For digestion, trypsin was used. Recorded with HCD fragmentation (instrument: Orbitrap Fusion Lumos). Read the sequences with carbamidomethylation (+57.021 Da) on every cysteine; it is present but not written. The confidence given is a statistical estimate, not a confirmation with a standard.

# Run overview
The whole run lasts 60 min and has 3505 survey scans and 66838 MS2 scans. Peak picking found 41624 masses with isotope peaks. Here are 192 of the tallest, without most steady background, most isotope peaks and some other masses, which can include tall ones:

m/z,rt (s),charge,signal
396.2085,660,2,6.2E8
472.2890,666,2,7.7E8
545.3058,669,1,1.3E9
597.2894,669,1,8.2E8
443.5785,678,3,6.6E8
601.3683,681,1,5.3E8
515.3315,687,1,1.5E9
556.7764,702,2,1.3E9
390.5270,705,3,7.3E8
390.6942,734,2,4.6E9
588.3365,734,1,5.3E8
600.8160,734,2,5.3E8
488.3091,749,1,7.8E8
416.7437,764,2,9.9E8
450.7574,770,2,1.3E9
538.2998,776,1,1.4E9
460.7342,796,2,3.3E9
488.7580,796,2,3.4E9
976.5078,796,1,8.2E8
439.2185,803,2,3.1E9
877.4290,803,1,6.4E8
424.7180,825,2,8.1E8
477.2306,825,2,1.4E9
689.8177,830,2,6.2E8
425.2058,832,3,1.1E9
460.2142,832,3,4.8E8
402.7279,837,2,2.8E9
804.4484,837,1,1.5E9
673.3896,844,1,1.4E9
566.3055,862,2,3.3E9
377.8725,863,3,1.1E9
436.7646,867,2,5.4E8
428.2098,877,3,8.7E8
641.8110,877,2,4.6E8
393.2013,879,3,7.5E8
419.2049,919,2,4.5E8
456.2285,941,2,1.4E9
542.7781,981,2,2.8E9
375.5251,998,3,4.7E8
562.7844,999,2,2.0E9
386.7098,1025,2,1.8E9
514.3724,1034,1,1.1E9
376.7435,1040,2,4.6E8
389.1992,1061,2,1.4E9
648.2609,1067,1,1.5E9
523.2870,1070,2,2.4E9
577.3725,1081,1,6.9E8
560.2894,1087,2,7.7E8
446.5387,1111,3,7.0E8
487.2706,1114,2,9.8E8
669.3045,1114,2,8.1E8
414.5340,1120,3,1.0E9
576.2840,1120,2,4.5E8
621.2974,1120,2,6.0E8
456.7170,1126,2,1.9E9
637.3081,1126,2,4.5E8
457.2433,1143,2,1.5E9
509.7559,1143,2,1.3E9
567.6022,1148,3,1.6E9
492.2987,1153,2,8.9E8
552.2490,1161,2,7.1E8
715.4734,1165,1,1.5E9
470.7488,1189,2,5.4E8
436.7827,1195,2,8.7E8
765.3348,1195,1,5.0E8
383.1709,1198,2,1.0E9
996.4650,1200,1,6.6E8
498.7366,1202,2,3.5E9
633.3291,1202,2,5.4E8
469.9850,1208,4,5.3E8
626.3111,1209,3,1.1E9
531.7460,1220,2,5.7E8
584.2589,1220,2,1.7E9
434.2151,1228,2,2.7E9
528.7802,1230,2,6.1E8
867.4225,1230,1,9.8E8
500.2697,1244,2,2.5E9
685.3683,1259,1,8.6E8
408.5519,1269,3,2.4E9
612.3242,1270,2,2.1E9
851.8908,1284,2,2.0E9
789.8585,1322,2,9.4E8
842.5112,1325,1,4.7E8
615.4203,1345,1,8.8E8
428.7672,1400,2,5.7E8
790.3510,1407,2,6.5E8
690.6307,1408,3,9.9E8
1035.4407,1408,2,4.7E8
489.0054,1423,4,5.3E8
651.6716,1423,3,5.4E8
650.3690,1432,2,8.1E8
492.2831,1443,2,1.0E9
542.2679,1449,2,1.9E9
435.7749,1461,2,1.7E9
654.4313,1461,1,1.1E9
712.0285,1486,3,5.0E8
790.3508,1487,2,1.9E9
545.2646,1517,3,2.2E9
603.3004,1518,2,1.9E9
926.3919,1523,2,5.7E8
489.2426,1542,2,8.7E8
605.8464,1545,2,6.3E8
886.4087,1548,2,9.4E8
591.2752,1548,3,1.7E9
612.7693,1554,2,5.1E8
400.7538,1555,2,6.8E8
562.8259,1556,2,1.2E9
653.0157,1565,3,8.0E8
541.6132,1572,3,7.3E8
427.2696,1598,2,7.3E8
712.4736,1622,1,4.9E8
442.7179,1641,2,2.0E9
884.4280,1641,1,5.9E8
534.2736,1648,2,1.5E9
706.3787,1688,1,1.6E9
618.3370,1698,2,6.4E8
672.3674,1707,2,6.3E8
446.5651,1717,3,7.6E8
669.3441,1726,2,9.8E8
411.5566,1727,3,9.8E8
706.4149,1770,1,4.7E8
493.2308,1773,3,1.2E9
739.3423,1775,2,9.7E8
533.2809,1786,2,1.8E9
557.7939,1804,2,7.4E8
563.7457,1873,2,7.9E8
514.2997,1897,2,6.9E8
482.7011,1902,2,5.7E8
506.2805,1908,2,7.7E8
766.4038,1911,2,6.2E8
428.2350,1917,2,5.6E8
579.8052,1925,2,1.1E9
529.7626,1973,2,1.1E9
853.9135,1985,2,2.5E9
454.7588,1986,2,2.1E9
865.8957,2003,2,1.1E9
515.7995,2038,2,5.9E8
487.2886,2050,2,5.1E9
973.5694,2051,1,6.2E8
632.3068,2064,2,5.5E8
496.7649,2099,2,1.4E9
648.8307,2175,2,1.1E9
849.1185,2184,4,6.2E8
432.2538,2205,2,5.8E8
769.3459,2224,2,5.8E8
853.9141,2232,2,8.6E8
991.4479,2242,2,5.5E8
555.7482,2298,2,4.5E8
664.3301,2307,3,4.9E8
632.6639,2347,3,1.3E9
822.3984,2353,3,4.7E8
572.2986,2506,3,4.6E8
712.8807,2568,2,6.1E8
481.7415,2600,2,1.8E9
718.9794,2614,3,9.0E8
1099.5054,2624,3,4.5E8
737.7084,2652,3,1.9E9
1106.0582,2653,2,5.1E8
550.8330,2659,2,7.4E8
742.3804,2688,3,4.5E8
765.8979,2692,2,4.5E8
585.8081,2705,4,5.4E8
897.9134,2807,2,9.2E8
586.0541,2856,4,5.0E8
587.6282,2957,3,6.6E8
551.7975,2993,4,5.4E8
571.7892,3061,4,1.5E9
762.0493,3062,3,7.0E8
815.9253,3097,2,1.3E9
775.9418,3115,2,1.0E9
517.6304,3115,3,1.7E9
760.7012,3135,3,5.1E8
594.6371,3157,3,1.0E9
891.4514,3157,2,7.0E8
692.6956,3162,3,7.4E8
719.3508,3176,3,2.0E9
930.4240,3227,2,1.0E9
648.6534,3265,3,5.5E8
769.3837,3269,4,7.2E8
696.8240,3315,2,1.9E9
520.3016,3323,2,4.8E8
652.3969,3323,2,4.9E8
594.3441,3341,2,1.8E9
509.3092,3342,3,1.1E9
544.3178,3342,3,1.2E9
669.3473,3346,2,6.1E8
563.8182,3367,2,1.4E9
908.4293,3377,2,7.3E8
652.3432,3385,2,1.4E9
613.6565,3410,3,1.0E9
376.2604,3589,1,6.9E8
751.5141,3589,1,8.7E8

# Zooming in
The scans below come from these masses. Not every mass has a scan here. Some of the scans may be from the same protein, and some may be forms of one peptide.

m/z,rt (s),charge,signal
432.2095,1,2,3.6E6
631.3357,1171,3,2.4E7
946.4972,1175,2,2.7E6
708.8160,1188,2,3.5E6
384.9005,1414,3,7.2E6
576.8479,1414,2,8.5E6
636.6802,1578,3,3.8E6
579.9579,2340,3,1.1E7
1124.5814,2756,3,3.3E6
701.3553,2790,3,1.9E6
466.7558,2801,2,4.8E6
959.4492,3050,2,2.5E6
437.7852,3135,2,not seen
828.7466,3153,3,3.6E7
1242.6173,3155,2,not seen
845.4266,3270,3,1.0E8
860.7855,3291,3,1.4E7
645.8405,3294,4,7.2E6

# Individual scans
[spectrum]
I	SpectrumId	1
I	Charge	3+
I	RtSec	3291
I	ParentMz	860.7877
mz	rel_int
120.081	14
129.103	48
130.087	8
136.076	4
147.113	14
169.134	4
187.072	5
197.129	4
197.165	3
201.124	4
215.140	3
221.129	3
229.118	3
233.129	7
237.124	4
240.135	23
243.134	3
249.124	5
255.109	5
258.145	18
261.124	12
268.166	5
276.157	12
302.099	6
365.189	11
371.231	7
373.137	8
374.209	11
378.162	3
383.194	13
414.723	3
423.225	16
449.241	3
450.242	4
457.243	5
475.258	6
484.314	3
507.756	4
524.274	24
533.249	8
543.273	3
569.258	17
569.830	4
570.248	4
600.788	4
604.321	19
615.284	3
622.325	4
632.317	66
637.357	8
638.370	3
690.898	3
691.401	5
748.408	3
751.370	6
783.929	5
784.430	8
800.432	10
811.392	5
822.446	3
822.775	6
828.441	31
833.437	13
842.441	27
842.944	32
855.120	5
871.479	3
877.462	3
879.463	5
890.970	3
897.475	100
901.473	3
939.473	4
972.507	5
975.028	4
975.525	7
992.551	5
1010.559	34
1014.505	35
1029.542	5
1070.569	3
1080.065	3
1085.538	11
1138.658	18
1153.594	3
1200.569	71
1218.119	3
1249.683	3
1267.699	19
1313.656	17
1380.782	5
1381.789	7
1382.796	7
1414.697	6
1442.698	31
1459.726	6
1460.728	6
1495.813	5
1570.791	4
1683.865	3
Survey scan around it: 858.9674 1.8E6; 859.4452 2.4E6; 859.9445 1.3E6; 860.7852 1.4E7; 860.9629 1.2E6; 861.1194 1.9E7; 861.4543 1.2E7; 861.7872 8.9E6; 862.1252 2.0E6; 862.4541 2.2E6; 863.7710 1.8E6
Annotated peaks: nothing assigned
Best match: no confident match

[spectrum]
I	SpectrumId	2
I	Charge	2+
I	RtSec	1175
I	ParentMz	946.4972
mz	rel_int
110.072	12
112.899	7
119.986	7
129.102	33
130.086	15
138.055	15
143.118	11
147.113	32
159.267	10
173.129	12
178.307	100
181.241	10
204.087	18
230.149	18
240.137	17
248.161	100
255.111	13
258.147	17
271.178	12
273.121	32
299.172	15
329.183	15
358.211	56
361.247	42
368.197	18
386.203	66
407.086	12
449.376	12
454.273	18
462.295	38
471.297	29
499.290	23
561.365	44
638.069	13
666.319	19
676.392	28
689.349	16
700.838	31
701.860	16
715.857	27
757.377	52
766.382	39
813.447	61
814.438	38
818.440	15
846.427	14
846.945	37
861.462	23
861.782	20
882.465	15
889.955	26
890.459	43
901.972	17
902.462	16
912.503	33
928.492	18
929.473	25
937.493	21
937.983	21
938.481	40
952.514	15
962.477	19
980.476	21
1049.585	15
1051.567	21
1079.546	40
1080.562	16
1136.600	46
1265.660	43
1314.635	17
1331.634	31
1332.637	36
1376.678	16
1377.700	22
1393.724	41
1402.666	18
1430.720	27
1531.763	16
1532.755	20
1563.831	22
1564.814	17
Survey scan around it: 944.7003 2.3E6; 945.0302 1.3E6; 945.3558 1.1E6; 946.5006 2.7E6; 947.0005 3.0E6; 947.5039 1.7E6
Annotated peaks:
147.11 y1
248.16 y2
361.25 y3
462.30 y4
561.37 y5
676.39 y6
813.45 y7
912.50 y8
1049.59 y9
1136.60 y10
1265.66 y11
1393.72 y12
1563.83 y14
846.43 y16++
889.96 y17++
258.15 b3
329.18 b4
386.20 b5
499.29 b6
980.48 b10
1079.55 b11
1331.63 b13
666.32 b13++
1430.72 b14
715.86 b14++
1531.76 b15
766.38 b15++
129.10 y1-H2O
130.09 y1-NH3
1376.68 y12-NH3
240.14 b3-H2O
368.20 b5-H2O
962.48 b10-H2O
757.38 b15-H2O++
173.13 a2
230.15 a3
358.21 a5
471.30 a6
937.49 precursor-H2O++
937.98 precursor-NH3++
273.12 internal SGAG
299.17 internal GIQ
110.07 H immonium
890.46 y17++ isotope
938.48 precursor-NH3++ isotope
1332.64 b13 isotope
1532.76 b15 isotope
Best match: ISGAGIQESHVHDVTITK (near certain, 99%)

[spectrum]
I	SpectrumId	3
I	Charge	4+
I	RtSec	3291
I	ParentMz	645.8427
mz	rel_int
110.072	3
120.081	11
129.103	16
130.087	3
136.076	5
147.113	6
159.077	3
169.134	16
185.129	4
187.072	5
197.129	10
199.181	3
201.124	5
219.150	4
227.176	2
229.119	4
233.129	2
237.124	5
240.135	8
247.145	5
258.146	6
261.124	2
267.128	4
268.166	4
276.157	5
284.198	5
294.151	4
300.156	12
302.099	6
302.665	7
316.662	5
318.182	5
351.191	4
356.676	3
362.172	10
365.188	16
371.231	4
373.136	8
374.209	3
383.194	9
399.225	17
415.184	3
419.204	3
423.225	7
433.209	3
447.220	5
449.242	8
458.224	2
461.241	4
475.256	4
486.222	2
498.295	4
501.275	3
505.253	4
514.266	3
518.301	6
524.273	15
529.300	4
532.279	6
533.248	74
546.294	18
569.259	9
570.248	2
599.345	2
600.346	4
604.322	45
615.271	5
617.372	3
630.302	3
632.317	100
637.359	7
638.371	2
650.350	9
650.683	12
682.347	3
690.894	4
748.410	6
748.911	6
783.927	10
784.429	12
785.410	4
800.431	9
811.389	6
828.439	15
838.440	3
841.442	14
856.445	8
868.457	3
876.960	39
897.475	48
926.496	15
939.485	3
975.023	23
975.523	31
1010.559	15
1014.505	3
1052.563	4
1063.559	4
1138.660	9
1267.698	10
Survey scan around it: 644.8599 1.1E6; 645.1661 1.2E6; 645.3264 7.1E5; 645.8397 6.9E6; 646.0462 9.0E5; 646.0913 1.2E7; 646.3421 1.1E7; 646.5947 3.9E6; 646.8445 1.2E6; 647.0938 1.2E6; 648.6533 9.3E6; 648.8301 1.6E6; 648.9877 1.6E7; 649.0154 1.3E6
Annotated peaks: nothing assigned
Best match: no confident match

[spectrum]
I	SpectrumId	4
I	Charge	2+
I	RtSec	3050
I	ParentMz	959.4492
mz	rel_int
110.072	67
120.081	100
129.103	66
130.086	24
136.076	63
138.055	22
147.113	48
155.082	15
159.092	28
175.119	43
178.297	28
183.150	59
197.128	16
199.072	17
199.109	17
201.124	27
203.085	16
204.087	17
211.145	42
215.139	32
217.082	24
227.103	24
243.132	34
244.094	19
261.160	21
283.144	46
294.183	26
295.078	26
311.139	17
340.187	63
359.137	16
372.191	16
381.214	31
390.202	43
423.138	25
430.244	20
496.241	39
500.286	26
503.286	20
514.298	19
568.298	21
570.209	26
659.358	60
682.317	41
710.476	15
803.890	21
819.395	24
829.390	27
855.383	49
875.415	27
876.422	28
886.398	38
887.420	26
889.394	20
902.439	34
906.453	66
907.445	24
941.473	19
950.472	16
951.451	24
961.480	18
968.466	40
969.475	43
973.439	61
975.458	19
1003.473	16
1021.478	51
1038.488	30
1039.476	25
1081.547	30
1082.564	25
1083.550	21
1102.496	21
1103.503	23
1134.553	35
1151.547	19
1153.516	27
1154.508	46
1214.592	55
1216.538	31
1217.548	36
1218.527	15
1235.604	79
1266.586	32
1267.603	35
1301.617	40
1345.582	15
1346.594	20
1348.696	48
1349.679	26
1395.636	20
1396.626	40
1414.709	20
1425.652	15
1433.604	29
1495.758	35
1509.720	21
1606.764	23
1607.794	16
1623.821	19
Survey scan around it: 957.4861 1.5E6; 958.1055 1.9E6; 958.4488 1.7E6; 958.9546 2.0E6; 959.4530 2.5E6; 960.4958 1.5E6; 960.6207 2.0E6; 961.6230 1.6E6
Annotated peaks:
175.12 y1
430.24 y4
906.45 y9
1021.48 y10
1134.55 y11
1235.60 y12
1348.70 y13
1495.76 y14
1623.82 y15
295.08 b2
423.14 b3
570.21 b4
1003.47 y10-H2O
1606.76 y15-NH3
803.89 y15-NH3++
359.14 b3-CH4SO
283.14 internal NPA
120.08 F immonium
Best match: M(ox)M(ox)QFLTLDGTFGNPASR (near certain, 99%)

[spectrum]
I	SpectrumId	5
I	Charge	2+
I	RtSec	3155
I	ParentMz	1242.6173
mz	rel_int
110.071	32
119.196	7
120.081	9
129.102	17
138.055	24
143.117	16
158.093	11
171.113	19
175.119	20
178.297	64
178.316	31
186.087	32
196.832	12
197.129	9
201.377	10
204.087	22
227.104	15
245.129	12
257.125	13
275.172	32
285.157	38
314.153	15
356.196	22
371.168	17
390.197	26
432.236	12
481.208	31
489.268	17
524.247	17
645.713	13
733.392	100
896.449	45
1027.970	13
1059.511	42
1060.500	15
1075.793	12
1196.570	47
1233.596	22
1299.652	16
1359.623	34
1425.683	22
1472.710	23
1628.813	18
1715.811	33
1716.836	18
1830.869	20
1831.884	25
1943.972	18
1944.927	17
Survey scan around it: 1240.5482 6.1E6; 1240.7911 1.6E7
Annotated peaks:
275.17 y3
390.20 y4
489.27 y5
733.39 y7
896.45 y8
1059.51 y9
1196.57 y10
1359.62 y11
1472.71 y12
1628.81 y14
1715.81 y15
1830.87 y16
1943.97 y17
171.11 b2
285.16 b3
356.20 b4
129.10 y1-H2O
524.25 b6-NH3
1831.88 b17-NH3
143.12 a2
1233.60 precursor-H2O++
158.09 internal NA-CO
186.09 internal NA
245.13 internal PF
257.13 internal AGQ
371.17 internal NAGQ
110.07 H immonium
120.08 F immonium
Best match: AVNAGQIDSGVIYHYYPFVDGAK (near certain, 99%)

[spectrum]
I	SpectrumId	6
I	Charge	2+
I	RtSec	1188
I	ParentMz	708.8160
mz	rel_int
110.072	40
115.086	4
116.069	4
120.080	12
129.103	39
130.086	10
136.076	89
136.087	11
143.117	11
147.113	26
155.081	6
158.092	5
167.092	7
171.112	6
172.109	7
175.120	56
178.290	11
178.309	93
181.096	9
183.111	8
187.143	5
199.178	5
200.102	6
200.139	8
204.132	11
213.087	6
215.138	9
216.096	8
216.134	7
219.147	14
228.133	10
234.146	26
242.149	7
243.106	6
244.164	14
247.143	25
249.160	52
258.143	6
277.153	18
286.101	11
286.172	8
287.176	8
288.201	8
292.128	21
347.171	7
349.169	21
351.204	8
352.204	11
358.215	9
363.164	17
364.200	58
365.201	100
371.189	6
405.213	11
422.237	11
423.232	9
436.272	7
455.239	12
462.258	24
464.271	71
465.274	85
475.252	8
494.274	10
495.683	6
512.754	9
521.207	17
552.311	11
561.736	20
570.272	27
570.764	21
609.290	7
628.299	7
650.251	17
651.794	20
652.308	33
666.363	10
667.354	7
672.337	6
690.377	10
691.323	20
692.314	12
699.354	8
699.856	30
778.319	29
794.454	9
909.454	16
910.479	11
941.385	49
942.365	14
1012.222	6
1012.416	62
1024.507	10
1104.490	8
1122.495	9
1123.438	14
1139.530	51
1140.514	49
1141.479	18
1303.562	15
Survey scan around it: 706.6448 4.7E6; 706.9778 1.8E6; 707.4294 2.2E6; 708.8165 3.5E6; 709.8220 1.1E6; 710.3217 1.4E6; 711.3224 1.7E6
Annotated peaks:
175.12 y1
521.21 y4
650.25 y5
778.32 y6
941.39 y7
1012.42 y8
1303.56 y10
277.15 b2
405.21 b3
158.09 y1-NH3
1123.44 y9-NH3
561.74 y9-H2O++
249.16 a2
363.16 internal YQA
136.08 Y immonium
Best match: IYQAYQEACDR (near certain, 99%)

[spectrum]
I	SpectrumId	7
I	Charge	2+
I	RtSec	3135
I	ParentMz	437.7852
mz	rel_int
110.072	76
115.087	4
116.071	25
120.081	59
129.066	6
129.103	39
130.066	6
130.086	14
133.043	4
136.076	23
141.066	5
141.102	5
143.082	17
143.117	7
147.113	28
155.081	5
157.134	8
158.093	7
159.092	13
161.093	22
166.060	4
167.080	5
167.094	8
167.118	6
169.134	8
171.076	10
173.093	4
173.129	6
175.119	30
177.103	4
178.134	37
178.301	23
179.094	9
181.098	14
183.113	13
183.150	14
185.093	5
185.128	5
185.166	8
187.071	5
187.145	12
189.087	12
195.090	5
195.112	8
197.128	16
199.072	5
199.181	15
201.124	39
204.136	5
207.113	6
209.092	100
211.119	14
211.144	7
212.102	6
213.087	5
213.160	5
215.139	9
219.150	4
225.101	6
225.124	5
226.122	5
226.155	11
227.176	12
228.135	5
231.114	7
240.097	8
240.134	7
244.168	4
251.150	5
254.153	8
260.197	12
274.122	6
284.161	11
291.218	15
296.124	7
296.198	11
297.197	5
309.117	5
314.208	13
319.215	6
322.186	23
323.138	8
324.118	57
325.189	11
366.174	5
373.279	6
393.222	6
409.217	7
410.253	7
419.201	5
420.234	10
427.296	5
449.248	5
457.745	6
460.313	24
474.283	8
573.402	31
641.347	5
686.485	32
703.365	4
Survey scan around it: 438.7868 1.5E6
Annotated peaks:
147.11 y1
260.20 y2
373.28 y3
460.31 y4
573.40 y5
686.49 y6
189.09 b2
129.10 y1-H2O
130.09 y1-NH3
171.08 b2-H2O
284.16 b3-H2O
161.09 a2
Best match: STLLSLLK (near certain, 99%)

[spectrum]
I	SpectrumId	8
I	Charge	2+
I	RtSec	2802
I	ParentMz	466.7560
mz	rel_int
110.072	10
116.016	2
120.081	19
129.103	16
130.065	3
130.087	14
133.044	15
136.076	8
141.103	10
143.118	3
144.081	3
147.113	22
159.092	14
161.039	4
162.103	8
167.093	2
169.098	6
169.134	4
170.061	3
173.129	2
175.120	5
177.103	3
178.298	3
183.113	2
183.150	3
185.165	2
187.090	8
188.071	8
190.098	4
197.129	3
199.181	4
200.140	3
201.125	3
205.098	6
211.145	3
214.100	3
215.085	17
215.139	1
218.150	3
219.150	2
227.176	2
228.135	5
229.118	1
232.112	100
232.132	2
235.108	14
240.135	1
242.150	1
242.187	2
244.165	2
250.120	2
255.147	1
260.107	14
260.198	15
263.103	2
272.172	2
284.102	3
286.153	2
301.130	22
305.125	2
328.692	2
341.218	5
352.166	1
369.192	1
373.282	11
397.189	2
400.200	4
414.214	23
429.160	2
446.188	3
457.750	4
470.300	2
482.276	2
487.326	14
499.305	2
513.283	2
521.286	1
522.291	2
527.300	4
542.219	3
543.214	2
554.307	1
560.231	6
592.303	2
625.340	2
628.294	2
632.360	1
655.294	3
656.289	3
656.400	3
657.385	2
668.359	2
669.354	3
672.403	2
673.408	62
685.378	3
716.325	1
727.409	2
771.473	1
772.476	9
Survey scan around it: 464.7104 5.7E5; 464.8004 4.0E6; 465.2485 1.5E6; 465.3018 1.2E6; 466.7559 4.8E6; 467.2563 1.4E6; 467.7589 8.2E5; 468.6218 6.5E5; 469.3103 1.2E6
Annotated peaks:
147.11 y1
260.20 y2
373.28 y3
487.33 y4
244.17 y4++
673.41 y5
772.48 y6
260.11 b2
446.19 b3
560.23 b4
129.10 y1-H2O
130.09 y1-NH3
242.19 y2-H2O
470.30 y4-NH3
328.69 y5-NH3++
542.22 b4-H2O
656.29 b5-NH3
133.04 a1
232.11 a2
457.75 precursor-H2O++
199.18 internal LL-CO
200.14 internal NL-CO
227.18 internal LL
228.14 internal NL
286.15 internal VW
301.13 internal WN
341.22 internal NLL
400.20 internal VWN
414.21 internal WNL
513.28 internal VWNL
527.30 internal WNLL
159.09 W immonium
Best match: CVWNLLK (near certain, 99%)

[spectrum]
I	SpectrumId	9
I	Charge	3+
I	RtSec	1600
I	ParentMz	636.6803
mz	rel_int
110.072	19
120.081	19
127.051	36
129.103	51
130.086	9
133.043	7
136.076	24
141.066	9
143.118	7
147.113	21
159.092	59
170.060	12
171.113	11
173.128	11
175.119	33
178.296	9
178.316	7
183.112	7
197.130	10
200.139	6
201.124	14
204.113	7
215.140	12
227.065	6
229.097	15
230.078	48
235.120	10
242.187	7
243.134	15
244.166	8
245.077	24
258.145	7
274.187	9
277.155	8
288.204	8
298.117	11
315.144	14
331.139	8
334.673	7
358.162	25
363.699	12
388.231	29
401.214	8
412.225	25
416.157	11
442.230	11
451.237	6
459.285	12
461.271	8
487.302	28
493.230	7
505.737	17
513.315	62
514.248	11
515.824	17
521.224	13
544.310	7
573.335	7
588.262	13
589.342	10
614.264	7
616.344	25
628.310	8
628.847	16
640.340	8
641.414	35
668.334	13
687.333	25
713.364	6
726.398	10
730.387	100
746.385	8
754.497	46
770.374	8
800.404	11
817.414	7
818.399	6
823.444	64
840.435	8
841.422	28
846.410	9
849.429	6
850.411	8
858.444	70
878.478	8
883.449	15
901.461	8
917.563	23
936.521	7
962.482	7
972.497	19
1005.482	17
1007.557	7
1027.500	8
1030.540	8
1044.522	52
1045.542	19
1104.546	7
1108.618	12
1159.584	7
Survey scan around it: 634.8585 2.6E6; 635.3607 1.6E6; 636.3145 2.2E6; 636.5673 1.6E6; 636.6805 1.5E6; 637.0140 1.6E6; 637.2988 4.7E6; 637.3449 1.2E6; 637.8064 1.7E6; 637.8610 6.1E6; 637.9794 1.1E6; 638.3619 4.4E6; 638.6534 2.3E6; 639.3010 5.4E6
Annotated peaks:
147.11 y1
461.27 y5
726.40 y7
363.70 y7++
823.44 y8
412.23 y8++
936.52 y9
1007.56 y10
1108.62 y11
258.15 b2
588.26 b6
687.33 b7
800.40 b8
901.46 b9
451.24 b9++
972.50 b10
129.10 y1-H2O
130.09 y1-NH3
200.14 y2-H2O
201.12 y2-NH3
883.45 b9-H2O
442.23 b9-H2O++
110.07 H immonium
Best match: KEDGSAVITALPHQVSGAK (near certain, 99%)

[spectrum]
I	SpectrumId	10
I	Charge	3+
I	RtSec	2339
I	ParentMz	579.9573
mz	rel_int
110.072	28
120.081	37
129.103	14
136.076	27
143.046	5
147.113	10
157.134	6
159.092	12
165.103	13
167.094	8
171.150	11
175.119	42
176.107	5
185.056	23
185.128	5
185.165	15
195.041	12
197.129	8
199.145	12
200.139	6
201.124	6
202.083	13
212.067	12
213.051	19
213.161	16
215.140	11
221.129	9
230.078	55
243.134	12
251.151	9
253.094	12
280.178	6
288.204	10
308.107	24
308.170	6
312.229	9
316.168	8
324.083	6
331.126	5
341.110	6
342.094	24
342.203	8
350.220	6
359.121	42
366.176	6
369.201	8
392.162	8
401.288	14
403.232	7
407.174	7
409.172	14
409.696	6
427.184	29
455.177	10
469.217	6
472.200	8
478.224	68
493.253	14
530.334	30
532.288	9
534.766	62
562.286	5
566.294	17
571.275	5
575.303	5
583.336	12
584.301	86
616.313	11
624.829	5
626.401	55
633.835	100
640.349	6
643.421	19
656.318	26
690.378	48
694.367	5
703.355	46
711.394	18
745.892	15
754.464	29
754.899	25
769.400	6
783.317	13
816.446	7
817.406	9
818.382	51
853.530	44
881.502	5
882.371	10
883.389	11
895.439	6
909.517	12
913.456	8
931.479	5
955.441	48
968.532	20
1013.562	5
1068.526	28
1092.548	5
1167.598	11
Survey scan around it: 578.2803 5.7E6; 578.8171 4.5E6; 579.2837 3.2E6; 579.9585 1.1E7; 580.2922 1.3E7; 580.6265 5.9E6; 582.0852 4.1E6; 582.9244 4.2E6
Annotated peaks:
175.12 y1
403.23 y3
566.29 y4
703.36 y5
818.38 y6
409.70 y6++
955.44 y7
478.22 y7++
1068.53 y8
534.77 y8++
1167.60 y9
584.30 y9++
633.84 y10++
690.38 y11++
754.90 y12++
230.08 b2
359.12 b3
571.28 b5
469.22 y7-H2O++
624.83 y10-H2O++
745.89 y12-H2O++
212.07 b2-H2O
213.05 b2-NH3
341.11 b3-H2O
342.09 b3-NH3
455.18 b4-NH3
202.08 a2
331.13 a3
171.15 internal VV-CO
185.17 internal LV-CO
199.15 internal VV
213.16 internal LV
215.14 internal EL-CO
243.13 internal EL
251.15 internal LH
253.09 internal HD
312.23 internal LVV
342.20 internal ELV
350.22 internal VLH
366.18 internal LHD
110.07 H immonium
136.08 Y immonium
Best match: DNELVVLHDHYLDR (near certain, 99%)
Likely also present: FCVQPQLLR (2+, m/z 580.82): y2 288.20, b2 308.11, y3 401.29, b3 407.17, y5 626.40, y6 754.46, y7 853.53, y8 1013.56

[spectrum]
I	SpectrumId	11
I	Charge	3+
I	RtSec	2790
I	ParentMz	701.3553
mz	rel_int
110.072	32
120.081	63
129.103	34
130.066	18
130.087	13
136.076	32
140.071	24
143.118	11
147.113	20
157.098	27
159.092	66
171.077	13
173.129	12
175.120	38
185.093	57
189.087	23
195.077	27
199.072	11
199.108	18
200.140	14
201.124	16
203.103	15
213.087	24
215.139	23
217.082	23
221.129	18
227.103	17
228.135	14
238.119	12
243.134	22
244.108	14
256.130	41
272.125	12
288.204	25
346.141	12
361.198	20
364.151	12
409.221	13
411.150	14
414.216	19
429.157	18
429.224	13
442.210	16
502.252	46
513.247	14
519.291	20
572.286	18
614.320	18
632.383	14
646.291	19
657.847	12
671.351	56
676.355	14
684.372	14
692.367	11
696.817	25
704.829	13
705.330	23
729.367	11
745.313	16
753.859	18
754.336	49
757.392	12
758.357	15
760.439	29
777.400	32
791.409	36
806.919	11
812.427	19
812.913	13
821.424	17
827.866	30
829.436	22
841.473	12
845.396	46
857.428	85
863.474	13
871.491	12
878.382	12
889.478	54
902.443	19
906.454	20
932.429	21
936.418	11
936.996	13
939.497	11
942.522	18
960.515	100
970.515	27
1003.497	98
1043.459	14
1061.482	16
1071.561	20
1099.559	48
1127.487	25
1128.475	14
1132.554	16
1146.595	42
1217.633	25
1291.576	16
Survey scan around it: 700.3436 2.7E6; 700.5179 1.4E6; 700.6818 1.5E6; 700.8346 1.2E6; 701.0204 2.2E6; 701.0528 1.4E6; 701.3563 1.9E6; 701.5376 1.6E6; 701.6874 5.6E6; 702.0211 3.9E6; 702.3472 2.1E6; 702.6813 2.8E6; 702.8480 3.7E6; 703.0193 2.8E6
Annotated peaks: nothing assigned
Best match: no confident match

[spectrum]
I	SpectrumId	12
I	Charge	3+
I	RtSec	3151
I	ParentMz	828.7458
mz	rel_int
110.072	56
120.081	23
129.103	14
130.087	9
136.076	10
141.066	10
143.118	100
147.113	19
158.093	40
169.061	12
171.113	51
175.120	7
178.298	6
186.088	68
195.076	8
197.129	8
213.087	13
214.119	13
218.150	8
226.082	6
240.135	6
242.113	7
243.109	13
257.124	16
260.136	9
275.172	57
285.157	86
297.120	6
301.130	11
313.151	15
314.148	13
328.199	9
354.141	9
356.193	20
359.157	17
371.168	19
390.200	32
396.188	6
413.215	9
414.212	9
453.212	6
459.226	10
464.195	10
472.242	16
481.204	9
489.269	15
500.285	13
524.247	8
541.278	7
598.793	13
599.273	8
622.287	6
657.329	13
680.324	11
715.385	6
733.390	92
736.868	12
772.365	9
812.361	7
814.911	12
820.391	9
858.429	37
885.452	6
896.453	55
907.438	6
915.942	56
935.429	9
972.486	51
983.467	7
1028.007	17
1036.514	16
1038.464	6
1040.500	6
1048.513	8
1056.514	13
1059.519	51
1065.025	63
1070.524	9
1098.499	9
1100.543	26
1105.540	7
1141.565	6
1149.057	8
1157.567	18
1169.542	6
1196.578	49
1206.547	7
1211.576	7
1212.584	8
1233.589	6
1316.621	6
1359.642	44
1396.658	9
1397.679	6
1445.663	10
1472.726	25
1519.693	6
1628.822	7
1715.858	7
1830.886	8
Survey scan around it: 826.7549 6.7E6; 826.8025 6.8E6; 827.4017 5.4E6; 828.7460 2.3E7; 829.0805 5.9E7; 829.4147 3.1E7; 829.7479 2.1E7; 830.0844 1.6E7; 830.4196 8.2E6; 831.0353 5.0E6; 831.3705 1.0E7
The same neutral mass as scan 5, in a different charge state and at about the same time. The peaks in common include that scan's y7, y8, y9, y10, y11, y12, y14 and y16.
Annotated peaks:
147.11 y1
218.15 y2
275.17 y3
390.20 y4
489.27 y5
733.39 y7
896.45 y8
1059.52 y9
1196.58 y10
598.79 y10++
1359.64 y11
680.32 y11++
1472.73 y12
736.87 y12++
1628.82 y14
814.91 y14++
1715.86 y15
858.43 y15++
1830.89 y16
915.94 y16++
972.49 y17++
1036.51 y18++
1065.03 y19++
1100.54 y20++
1157.57 y21++
171.11 b2
285.16 b3
356.19 b4
413.22 b5
541.28 b6
1105.54 b20++
129.10 y1-H2O
130.09 y1-NH3
472.24 y5-NH3
715.39 y7-H2O
1028.01 y18-NH3++
1056.51 y19-NH3++
1149.06 y21-NH3++
396.19 b5-NH3
524.25 b6-NH3
143.12 a2
328.20 a4
158.09 internal NA-CO
186.09 internal NA
214.12 internal VN
243.11 internal NAG
257.12 internal AGQ
301.13 internal YH
359.16 internal DSGV
371.17 internal NAGQ
414.21 internal IYH
459.23 internal PFVD
464.20 internal YHY
110.07 H immonium
120.08 F immonium
136.08 Y immonium
Best match: AVNAGQIDSGVIYHYYPFVDGAK (near certain, 99%)

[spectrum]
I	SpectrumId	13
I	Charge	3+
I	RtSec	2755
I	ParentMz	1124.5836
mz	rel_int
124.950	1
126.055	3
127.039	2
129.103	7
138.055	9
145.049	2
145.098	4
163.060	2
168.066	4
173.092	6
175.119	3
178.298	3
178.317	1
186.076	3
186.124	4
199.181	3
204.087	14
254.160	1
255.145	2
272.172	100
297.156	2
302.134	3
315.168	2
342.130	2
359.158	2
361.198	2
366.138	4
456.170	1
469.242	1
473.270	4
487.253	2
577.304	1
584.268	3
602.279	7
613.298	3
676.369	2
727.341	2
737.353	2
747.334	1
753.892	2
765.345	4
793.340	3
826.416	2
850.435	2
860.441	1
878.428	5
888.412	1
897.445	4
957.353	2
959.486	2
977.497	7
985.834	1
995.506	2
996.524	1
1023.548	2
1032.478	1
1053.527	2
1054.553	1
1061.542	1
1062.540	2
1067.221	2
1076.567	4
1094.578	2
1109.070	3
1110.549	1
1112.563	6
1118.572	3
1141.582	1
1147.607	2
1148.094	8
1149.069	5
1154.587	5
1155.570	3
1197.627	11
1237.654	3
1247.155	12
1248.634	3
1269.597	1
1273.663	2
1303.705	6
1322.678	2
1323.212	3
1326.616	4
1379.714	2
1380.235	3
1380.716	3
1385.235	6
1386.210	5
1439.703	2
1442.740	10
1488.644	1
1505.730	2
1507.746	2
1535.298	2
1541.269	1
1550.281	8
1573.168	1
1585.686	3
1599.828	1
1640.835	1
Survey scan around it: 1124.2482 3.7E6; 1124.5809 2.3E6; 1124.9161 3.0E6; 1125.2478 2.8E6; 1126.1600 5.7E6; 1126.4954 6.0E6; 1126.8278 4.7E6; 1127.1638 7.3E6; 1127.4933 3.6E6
Annotated peaks:
175.12 y1
272.17 y2
613.30 y5
727.34 y6
826.42 y7
897.45 y8
996.52 y9
1053.53 y10
1154.59 y11
1269.60 y12
1326.62 y13
1439.70 y14
1112.56 y21++
1148.09 y22++
1197.63 y23++
1247.16 y24++
1303.71 y25++
1385.24 y26++
1442.74 y27++
1535.30 y29++
1599.83 y30++
173.09 b2
302.13 b3
359.16 b4
487.25 b5
602.28 b6
765.35 b7
878.43 b8
977.50 b9
1076.57 b10
1147.61 b11
1248.63 b12
1109.07 b21++
1237.65 b24++
1322.68 b26++
1379.71 b27++
1550.28 b30++
254.16 y2-H2O
255.15 y2-NH3
469.24 b5-H2O
584.27 b6-H2O
747.33 b7-H2O
959.49 b9-H2O
1541.27 b30-H2O++
145.10 a2
737.35 a7
850.44 a8
1118.57 precursor-NH3+++
186.12 internal GK
297.16 internal EGK-H2O
315.17 internal EGK
342.13 internal PED
456.17 internal NPED
Best match: TAEGKDYLVVATTRPETVLGDTGVAVNPEDPR with an M+1 precursor (near certain, 99%)

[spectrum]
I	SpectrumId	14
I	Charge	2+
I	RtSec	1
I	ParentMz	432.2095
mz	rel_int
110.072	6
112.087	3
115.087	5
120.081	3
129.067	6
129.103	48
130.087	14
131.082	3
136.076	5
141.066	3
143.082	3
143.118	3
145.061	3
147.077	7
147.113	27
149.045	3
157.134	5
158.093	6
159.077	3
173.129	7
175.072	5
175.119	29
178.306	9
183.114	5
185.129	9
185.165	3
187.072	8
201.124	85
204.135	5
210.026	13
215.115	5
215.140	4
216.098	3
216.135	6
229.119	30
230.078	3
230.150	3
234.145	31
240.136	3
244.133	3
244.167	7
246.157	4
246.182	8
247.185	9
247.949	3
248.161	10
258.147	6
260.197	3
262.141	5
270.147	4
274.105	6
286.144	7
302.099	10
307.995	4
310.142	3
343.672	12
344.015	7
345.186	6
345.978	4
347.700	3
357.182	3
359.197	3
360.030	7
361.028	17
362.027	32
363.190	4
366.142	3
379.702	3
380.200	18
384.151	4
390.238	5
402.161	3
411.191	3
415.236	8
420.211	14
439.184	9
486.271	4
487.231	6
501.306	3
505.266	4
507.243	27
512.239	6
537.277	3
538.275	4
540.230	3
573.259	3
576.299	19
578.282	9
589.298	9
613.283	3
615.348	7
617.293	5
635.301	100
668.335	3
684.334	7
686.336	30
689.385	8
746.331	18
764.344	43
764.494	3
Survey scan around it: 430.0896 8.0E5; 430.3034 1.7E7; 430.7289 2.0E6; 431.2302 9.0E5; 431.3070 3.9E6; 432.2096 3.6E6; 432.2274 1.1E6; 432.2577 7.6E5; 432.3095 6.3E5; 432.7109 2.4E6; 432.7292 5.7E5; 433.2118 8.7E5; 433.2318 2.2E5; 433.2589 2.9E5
Annotated peaks:
147.11 y1
234.15 y2
363.19 y3
420.21 y4
507.24 y5
578.28 y6
635.30 y7
764.34 y8
229.12 b2
286.14 b3
357.18 b4
129.10 y1-H2O
130.09 y1-NH3
216.14 y2-H2O
617.29 y7-H2O
746.33 y8-H2O
201.12 a2
258.15 a3
129.07 internal GA
131.08 internal AS-CO
141.07 internal AS-H2O
145.06 internal SG
159.08 internal AS
187.07 internal EG
216.10 internal GAS
274.11 internal SGE
Best match: VEGASGESK (near certain, 99%)
Likely also present: SSLADKDK (2+, m/z 432.23): b2 175.07, y2 262.14, y3 390.24, y4 505.27, y5 576.30, y6 689.39

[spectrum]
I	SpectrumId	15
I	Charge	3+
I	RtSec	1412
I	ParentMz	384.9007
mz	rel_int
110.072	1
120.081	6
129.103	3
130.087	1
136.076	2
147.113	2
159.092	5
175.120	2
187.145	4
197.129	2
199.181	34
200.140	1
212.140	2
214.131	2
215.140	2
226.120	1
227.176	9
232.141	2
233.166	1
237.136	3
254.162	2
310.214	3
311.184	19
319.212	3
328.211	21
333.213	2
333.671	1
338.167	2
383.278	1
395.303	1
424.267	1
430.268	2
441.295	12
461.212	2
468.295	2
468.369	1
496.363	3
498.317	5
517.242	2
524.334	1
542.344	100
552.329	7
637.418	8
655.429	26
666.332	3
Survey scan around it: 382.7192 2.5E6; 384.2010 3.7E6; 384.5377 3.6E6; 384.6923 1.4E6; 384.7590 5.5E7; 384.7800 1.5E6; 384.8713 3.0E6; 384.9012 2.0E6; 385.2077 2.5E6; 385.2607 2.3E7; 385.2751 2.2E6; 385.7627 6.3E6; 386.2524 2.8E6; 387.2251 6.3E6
Annotated peaks:
175.12 y1
232.14 y2
461.21 y4
383.28 b3
496.36 b4
214.13 y2-H2O
468.37 a4
Best match: RIILPVNDGR (very likely, 90%)

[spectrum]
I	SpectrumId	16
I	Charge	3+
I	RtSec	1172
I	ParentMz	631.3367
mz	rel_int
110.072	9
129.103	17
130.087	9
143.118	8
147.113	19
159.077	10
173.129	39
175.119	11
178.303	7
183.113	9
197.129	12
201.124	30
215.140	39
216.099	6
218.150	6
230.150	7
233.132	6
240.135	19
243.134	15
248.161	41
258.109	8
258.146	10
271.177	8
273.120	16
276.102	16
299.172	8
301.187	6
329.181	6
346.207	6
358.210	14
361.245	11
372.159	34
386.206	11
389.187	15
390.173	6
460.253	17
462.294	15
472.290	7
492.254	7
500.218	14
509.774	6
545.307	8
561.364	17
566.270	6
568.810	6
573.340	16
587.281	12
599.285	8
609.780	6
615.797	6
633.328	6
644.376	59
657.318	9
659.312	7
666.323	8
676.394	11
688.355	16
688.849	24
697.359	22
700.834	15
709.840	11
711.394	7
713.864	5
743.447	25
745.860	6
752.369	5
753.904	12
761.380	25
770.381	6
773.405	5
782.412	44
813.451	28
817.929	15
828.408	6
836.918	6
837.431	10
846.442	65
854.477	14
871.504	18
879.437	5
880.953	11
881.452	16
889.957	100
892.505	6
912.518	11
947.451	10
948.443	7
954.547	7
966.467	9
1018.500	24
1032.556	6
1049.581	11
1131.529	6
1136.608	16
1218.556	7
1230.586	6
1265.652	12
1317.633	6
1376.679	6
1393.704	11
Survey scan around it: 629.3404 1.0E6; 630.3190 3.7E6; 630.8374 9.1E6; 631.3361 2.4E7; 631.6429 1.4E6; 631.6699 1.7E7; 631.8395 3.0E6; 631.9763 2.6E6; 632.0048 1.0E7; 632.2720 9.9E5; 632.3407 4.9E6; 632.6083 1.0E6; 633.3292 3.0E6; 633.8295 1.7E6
Same neutral mass as scan 2, in a different charge state and at about the same time. Recurring here: that scan's y7, y8, y9, y10, y11, y12, y16++ and y17++.
Annotated peaks:
147.11 y1
248.16 y2
361.25 y3
462.29 y4
561.36 y5
676.39 y6
813.45 y7
912.52 y8
1049.58 y9
1136.61 y10
568.81 y10++
1265.65 y11
633.33 y11++
1393.70 y12
697.36 y12++
753.90 y13++
782.41 y14++
817.93 y15++
846.44 y16++
889.96 y17++
201.12 b2
258.15 b3
329.18 b4
386.21 b5
666.32 b13++
129.10 y1-H2O
130.09 y1-NH3
1032.56 y9-NH3
1376.68 y12-NH3
688.36 y12-H2O++
688.85 y12-NH3++
773.41 y14-H2O++
837.43 y16-H2O++
880.95 y17-H2O++
881.45 y17-NH3++
183.11 b2-H2O
240.14 b3-H2O
657.32 b13-H2O++
173.13 a2
230.15 a3
301.19 a4
358.21 a5
197.13 internal TI-H2O
215.14 internal TI
216.10 internal SGA
258.11 internal QE
273.12 internal SGAG
299.17 internal GIQ
110.07 H immonium
Best match: ISGAGIQESHVHDVTITK (near certain, 99%)

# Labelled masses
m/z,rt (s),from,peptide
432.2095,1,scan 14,VEGASGESK
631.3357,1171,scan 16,ISGAGIQESHVHDVTITK
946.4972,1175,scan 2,ISGAGIQESHVHDVTITK
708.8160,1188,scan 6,IYQAYQEACDR
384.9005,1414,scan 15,RIILPVNDGR
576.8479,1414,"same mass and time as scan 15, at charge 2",RIILPVNDGR
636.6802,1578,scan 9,KEDGSAVITALPHQVSGAK
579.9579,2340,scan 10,DNELVVLHDHYLDR
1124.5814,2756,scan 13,TAEGKDYLVVATTRPETVLGDTGVAVNPEDPR with an M+1 precursor
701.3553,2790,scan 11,unknown
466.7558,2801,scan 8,CVWNLLK
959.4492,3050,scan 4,M(ox)M(ox)QFLTLDGTFGNPASR
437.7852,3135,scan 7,STLLSLLK
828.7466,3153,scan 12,AVNAGQIDSGVIYHYYPFVDGAK
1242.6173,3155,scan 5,AVNAGQIDSGVIYHYYPFVDGAK
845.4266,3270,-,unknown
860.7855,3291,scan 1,unknown
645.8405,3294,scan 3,unknown